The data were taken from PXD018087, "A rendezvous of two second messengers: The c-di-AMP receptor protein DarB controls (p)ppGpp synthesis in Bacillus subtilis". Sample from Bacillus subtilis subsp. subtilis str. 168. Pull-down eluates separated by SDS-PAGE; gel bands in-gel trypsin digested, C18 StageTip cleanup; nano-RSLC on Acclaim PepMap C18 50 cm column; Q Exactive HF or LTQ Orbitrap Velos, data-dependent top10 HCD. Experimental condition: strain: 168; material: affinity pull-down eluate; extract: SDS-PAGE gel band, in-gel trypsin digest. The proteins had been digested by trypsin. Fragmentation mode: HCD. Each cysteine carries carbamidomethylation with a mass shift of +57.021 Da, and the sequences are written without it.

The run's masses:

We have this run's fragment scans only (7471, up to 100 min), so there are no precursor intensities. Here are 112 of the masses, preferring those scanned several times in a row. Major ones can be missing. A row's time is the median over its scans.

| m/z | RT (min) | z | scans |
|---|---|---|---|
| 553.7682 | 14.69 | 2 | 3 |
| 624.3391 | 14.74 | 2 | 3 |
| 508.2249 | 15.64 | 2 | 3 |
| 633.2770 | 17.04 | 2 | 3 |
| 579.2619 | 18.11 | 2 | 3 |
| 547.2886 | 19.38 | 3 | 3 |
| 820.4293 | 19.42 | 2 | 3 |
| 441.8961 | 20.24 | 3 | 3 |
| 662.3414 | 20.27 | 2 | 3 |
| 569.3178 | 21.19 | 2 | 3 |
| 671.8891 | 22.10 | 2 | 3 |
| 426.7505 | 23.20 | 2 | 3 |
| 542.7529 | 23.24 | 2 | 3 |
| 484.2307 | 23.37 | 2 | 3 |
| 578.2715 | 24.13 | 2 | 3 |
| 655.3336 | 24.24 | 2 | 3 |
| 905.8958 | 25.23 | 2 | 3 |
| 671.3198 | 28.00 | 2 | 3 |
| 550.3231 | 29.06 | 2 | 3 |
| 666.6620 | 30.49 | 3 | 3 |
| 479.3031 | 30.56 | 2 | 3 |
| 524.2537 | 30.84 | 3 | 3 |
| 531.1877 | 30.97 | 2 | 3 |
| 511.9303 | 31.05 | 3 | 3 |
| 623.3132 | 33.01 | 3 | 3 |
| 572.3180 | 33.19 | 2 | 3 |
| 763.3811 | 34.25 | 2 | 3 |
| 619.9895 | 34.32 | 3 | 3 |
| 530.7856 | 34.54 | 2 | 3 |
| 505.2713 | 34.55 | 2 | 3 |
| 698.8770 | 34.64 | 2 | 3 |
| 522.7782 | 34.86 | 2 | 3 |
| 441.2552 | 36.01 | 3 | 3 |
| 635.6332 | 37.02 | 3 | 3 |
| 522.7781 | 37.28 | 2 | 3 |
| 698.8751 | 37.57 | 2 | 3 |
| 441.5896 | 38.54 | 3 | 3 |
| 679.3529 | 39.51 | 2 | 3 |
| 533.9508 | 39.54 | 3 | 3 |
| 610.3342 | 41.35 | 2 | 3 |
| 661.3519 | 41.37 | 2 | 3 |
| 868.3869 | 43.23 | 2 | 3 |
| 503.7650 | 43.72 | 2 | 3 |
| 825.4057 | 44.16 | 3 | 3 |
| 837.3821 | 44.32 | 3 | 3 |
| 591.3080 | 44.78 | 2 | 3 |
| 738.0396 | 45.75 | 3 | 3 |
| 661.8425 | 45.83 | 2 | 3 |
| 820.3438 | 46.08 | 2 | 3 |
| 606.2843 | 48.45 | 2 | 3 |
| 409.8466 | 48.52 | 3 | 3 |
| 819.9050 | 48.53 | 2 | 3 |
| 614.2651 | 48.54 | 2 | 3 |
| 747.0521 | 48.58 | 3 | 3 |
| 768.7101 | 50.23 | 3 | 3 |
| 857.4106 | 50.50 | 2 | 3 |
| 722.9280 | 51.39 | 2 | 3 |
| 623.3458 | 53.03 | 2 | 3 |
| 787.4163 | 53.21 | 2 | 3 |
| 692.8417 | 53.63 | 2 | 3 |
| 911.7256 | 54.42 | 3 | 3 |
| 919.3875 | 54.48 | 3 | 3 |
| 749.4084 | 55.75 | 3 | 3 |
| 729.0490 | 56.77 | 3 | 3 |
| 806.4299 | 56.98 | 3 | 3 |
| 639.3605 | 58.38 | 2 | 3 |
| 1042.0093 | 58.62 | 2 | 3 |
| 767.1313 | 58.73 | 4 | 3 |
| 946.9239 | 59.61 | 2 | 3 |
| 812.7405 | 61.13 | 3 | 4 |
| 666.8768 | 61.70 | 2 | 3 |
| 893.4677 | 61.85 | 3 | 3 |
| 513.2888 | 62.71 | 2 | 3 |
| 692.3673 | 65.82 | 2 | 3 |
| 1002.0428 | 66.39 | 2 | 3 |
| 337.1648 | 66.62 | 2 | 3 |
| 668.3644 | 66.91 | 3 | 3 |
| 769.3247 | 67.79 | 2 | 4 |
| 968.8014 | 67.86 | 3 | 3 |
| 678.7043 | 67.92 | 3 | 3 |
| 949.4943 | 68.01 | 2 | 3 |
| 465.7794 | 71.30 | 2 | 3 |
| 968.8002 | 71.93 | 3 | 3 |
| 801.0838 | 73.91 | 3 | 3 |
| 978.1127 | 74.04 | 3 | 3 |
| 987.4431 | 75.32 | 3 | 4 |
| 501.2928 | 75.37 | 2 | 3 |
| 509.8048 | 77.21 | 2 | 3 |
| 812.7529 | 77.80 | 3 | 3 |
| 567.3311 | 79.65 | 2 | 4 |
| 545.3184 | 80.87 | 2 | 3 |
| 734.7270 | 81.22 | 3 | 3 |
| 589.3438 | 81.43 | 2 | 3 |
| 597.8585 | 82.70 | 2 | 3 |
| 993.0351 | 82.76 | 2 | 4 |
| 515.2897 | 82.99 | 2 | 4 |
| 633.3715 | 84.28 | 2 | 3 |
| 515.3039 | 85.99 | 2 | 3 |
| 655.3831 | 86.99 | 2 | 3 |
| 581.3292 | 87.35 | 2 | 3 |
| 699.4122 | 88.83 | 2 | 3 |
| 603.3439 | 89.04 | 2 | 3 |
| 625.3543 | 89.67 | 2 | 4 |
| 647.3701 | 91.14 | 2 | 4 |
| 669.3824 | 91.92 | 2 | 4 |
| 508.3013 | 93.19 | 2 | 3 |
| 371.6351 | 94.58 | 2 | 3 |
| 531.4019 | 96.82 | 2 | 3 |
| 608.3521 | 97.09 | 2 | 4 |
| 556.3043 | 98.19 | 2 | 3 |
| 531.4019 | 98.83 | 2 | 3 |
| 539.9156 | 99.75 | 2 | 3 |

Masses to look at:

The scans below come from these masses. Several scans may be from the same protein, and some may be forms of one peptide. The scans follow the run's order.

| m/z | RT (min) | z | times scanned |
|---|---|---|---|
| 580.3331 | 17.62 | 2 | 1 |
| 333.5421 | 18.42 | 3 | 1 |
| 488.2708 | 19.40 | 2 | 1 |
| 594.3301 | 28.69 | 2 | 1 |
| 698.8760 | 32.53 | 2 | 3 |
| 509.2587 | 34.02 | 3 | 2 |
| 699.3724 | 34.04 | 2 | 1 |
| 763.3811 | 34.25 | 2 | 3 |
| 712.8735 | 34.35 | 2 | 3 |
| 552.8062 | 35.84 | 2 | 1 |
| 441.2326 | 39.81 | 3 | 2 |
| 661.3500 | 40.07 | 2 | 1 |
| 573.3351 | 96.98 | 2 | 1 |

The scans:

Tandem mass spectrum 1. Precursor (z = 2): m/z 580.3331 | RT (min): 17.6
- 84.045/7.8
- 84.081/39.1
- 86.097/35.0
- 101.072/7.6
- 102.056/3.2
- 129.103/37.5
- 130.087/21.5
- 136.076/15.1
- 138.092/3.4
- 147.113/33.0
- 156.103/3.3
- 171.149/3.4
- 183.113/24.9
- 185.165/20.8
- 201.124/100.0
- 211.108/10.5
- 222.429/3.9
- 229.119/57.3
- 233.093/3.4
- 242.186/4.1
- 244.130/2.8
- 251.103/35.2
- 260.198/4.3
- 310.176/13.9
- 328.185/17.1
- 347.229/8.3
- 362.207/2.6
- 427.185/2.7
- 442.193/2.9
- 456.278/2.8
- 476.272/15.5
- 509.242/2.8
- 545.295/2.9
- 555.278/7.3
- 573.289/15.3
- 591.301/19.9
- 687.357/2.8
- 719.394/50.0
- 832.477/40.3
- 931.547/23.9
Top candidate: EVVIKDESIK, very strong
Protein: Pyruvate carboxylase (pyc, Q9KWU4)
Interpreted peaks:
immonium E-H2O 84.045
immonium K-NH3 84.081
immonium L/I 86.097
a1 102.056
y1-H2O 129.103
y1-NH3 130.087
y1 147.113
a2 201.124
b2-H2O 211.108
b2 229.119
y2-H2O 242.186
internal KD 244.130
y2 260.198
b3-H2O 310.176
b3 328.185
y3 347.229
y4 476.272
y5-H2O 573.289
y5 591.301
y6 719.394
y7 832.477
y8 931.547

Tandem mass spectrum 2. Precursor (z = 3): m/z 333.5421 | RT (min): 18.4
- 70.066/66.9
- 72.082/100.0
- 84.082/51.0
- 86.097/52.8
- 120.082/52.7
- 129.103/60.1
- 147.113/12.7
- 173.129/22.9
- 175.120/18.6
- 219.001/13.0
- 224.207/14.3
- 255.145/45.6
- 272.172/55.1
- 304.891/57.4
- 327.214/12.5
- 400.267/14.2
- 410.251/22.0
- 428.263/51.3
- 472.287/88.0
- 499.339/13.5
Top candidate: no confident match

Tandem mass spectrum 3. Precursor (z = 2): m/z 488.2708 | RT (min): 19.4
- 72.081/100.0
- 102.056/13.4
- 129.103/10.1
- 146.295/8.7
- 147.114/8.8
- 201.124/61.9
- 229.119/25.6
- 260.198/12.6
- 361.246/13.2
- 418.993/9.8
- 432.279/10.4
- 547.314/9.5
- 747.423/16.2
Top candidate: VETVDATLK, very strong
Protein: Methionine-binding lipoprotein MetQ (metQ, O32167)
Interpreted peaks:
immonium V 72.081
immonium E 102.056
y1-H2O 129.103
y1 147.114
a2 201.124
b2 229.119
y2 260.198
y3 361.246
y4 432.279
y5 547.314
y7 747.423

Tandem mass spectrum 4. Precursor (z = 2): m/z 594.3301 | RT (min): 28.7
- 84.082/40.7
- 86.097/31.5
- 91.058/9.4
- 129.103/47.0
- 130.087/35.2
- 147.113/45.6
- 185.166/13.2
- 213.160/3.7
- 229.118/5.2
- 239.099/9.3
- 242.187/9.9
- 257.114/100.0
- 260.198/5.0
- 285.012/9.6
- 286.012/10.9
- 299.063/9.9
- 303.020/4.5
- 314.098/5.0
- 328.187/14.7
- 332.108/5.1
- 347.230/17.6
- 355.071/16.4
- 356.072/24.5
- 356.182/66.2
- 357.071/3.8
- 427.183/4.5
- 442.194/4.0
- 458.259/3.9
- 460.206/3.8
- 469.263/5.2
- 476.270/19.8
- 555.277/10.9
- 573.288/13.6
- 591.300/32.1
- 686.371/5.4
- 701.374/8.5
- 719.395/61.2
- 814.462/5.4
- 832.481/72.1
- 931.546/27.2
Relative to scan 1, this peptide measures about 27.99 Da heavier. Recurring here: scan 1's y1, y2, y3, y4, y5, y6, y7 and y8. Shifted by that mass: scan 1's b2 to 257.114, b3 to 356.182.
Top candidate: (+27.99)-EVVIKDESIK, strong
Protein: Pyruvate carboxylase (pyc, Q9KWU4)
Interpreted peaks:
immonium K-NH3 84.082
immonium L/I 86.097
y1-H2O 129.103
y1-NH3 130.087
y1 147.113
internal VI-CO 185.166
internal VI 213.160
a2 229.118
y2-H2O 242.187
b2 257.114
y2 260.198
internal DES-H2O 314.098
a3 328.187
internal DES 332.108
y3 347.230
b3 356.182
y4-H2O 458.259
internal KDES 460.206
b4 469.263
y4 476.270
y5-H2O 573.288
y5 591.300
y6 719.395
y7-H2O 814.462
y7 832.481
y8 931.546

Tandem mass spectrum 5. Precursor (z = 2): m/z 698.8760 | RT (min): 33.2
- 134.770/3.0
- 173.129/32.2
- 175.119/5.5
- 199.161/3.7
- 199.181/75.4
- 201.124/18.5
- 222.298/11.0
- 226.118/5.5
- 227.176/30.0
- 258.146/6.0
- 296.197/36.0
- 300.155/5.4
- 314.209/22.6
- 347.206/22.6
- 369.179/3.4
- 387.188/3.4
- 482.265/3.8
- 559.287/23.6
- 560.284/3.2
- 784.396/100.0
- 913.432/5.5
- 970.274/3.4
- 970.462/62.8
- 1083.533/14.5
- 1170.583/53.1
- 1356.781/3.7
Top candidate: LISIGEPQPDATR, very strong
Protein: Pyruvate carboxylase (pyc, Q9KWU4)
Interpreted peaks:
internal IS-CO 173.129
y1 175.119
a2 199.181
internal IS 201.124
internal PQ 226.118
b2 227.176
internal SIG 258.146
b3-H2O 296.197
internal IGE 300.155
b3 314.209
y3 347.206
internal SIGE 387.188
y5 559.287
y7 784.396
y8 913.432
y9 970.462
y10 1083.533
y11 1170.583

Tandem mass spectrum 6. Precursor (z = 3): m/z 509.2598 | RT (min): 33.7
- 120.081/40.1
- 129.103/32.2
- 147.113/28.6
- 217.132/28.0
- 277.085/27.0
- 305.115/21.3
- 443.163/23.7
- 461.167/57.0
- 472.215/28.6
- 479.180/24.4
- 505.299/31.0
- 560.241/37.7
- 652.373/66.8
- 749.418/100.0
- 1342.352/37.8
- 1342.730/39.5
Top candidate: M(+15.99)ETTVQAPFSGTIK, strong
Protein: Pyruvate carboxylase (pyc, Q9KWU4)
Interpreted peaks:
immonium F 120.081
y1-H2O 129.103
y1 147.113
b2 277.085
b4-H2O 461.167
b4 479.180
y5 505.299
b5-H2O 560.241
y6 652.373
y7 749.418

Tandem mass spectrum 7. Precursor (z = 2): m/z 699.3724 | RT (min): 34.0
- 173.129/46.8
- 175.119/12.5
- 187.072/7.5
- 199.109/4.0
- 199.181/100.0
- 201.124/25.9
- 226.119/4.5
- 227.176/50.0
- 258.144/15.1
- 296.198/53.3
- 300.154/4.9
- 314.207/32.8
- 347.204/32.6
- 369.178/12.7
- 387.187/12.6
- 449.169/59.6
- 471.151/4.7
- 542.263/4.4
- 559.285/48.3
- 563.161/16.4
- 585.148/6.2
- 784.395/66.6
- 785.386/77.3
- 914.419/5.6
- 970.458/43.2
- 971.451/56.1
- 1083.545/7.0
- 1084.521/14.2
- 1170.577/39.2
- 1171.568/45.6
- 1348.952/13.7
Top candidate: LISIGEPQPDATR via the M+1 peak, weak or LISIGEPQ(+0.98)PDATR, very weak
Protein: Pyruvate carboxylase (pyc, Q9KWU4)
Interpreted peaks, assuming the first:
internal IS-CO 173.129
y1 175.119
internal GE 187.072
a2 199.181
internal IS 201.124
internal PQ 226.119
b2 227.176
internal SIG 258.144
b3-H2O 296.198
internal IGE 300.154
b3 314.207
y3 347.204
internal SIGE 387.187
y5-NH3 542.263
y5 559.285
y7 784.395
y9 970.458
y10 1083.545
y11 1170.577

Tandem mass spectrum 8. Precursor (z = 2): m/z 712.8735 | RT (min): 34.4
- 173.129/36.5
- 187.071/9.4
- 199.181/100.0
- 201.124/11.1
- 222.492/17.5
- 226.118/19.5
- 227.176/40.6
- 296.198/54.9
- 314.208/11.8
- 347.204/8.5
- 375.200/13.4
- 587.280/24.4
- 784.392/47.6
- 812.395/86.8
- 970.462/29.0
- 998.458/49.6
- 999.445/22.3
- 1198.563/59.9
Compared with scan 5, the neutral mass is about 28.00 Da heavier. Recurring here: scan 5's b2 and b3. Shifted by that mass: scan 5's y3 to 375.200, y5 to 587.280, y7 to 812.395, y9 to 998.458, y11 to 1198.563.
Top candidate: LISIGEPQPDAT(+27.99)R, strong
Protein: Pyruvate carboxylase (pyc, Q9KWU4)
Interpreted peaks:
internal IS-CO 173.129
internal GE 187.071
a2 199.181
internal IS 201.124
internal PQ 226.118
b2 227.176
b3-H2O 296.198
b3 314.208
y3 375.200
y5 587.280
y7 812.395
y9 998.458
y11 1198.563

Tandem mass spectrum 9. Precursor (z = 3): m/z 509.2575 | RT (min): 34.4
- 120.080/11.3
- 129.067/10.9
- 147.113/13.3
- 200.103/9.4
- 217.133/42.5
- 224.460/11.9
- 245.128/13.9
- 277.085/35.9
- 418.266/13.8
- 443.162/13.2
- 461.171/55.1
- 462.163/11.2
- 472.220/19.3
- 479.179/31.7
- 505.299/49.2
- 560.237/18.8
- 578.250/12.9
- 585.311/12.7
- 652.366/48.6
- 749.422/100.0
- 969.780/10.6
Same precursor as scan 6. Shared peaks include that scan's b2, b4, y1, y5, y6 and y7.
Top candidate: M(+15.99)ETTVQAPFSGTIK, very strong
Protein: Pyruvate carboxylase (pyc, Q9KWU4)
Interpreted peaks:
immonium F 120.080
y1 147.113
internal QA 200.103
internal PF-CO 217.133
internal PF 245.128
b2 277.085
y4 418.266
b4-H2O 461.171
b4 479.179
y5 505.299
b5-H2O 560.237
b5 578.250
y6 652.366
y7 749.422

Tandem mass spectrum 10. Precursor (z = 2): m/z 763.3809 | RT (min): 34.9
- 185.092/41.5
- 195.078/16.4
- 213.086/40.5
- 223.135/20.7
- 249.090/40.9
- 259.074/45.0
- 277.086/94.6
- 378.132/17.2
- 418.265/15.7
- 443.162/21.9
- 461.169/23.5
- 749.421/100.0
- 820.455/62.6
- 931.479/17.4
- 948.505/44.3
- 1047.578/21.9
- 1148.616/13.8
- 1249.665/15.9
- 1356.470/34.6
Same neutral mass as scan 9, at another charge. The peaks in common include that scan's b2, y4 and y7.
Top candidate: M(+15.99)ETTVQAPFSGTIK, very strong
Protein: Pyruvate carboxylase (pyc, Q9KWU4)
Interpreted peaks:
b2-CH4SO 213.086
a2 249.090
b2-H2O 259.074
b2 277.086
b3 378.132
y4 418.265
b4-H2O 461.169
y7 749.421
y8 820.455
y9-NH3 931.479
y9 948.505
y10 1047.578
y11 1148.616
y12 1249.665

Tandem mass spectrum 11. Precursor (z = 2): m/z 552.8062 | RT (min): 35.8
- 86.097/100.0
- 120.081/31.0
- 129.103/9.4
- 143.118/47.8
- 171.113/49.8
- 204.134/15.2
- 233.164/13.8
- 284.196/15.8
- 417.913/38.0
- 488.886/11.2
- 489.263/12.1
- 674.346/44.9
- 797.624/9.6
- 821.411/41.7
Top candidate: GLLFGQGEVGK, very strong
Protein: Sporulation delaying protein C (sdpC, O34344)
Interpreted peaks:
immonium L/I 86.097
immonium F 120.081
y1-H2O 129.103
a2 143.118
b2 171.113
y2 204.134
b3 284.196
y5 489.263
y7 674.346
y8 821.411

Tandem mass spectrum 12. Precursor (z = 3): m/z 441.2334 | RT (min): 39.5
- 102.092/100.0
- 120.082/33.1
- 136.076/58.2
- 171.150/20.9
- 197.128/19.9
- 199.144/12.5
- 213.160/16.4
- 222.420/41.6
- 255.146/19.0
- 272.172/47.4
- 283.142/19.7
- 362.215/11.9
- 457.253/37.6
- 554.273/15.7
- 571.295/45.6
Top candidate: VVYFELNGQPR, strong
Protein: Pyruvate carboxylase (pyc, Q9KWU4)
Interpreted peaks:
immonium F 120.082
immonium Y 136.076
a2 171.150
b2 199.144
y2-NH3 255.146
y2 272.172
internal GQP 283.142
y4 457.253
y5-NH3 554.273
y5 571.295

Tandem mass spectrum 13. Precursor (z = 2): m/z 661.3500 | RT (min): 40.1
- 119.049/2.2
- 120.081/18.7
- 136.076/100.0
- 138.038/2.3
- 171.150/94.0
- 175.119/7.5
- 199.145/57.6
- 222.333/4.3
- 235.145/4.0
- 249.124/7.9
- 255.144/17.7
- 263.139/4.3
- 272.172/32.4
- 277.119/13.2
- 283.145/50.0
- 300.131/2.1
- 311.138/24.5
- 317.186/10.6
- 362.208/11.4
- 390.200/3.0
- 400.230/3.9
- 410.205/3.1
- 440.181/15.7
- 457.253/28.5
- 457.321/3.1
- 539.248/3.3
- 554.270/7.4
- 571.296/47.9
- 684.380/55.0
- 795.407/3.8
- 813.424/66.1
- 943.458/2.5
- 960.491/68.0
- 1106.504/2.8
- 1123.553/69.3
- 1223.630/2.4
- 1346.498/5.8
Same neutral mass as scan 12, in a different charge state. Shared peaks include that scan's b2, y2, y4 and y5.
Top candidate: VVYFELNGQPR, very strong
Protein: Pyruvate carboxylase (pyc, Q9KWU4)
Interpreted peaks:
immonium F 120.081
immonium Y 136.076
a2 171.150
y1 175.119
b2 199.145
internal VY-CO 235.145
internal FE-CO 249.124
y2-NH3 255.144
internal VY 263.139
y2 272.172
internal FE 277.119
internal YF-CO 283.145
internal NGQ 300.131
internal YF 311.138
b3 362.208
internal FEL 390.200
y3 400.230
internal VYF 410.205
internal YFE 440.181
y4 457.253
internal VYFE 539.248
y5-NH3 554.270
y5 571.296
y6 684.380
y7-H2O 795.407
y7 813.424
y8-NH3 943.458
y8 960.491
y9 1123.553

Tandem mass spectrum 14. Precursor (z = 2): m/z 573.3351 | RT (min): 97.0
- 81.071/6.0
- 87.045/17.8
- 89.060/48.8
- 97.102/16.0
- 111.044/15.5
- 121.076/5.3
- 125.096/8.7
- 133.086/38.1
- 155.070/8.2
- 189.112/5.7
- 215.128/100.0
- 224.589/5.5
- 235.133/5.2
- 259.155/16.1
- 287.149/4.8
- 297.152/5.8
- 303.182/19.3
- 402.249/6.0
Top candidate: not identified

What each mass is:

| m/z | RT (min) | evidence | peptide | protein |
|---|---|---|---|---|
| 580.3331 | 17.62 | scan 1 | EVVIKDESIK | pyc |
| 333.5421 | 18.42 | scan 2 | unassigned | - |
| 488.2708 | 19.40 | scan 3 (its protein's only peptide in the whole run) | VETVDATLK | metQ (rests on one peptide) |
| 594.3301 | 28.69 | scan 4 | (+27.99)-EVVIKDESIK | pyc |
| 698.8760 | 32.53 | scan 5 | LISIGEPQPDATR | pyc |
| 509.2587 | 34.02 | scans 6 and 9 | M(+15.99)ETTVQAPFSGTIK | pyc |
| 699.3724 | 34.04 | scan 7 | LISIGEPQPDATR via the M+1 peak (uncertain) | pyc |
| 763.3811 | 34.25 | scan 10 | M(+15.99)ETTVQAPFSGTIK | pyc |
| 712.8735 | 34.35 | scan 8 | LISIGEPQPDAT(+27.99)R | pyc |
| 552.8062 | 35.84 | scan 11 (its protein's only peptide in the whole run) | GLLFGQGEVGK | sdpC (rests on one peptide) |
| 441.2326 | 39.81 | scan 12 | VVYFELNGQPR | pyc |
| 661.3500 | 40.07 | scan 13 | VVYFELNGQPR | pyc |
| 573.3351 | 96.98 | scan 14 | unassigned | - |

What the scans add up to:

- Scans 1, 4, 5, 6, 7, 8, 9, 10, 12 and 13: 4 peptides of Pyruvate carboxylase (pyc, Q9KWU4). These scans cover residues 1030-1063 and 1113-1126 of its 1148 residues.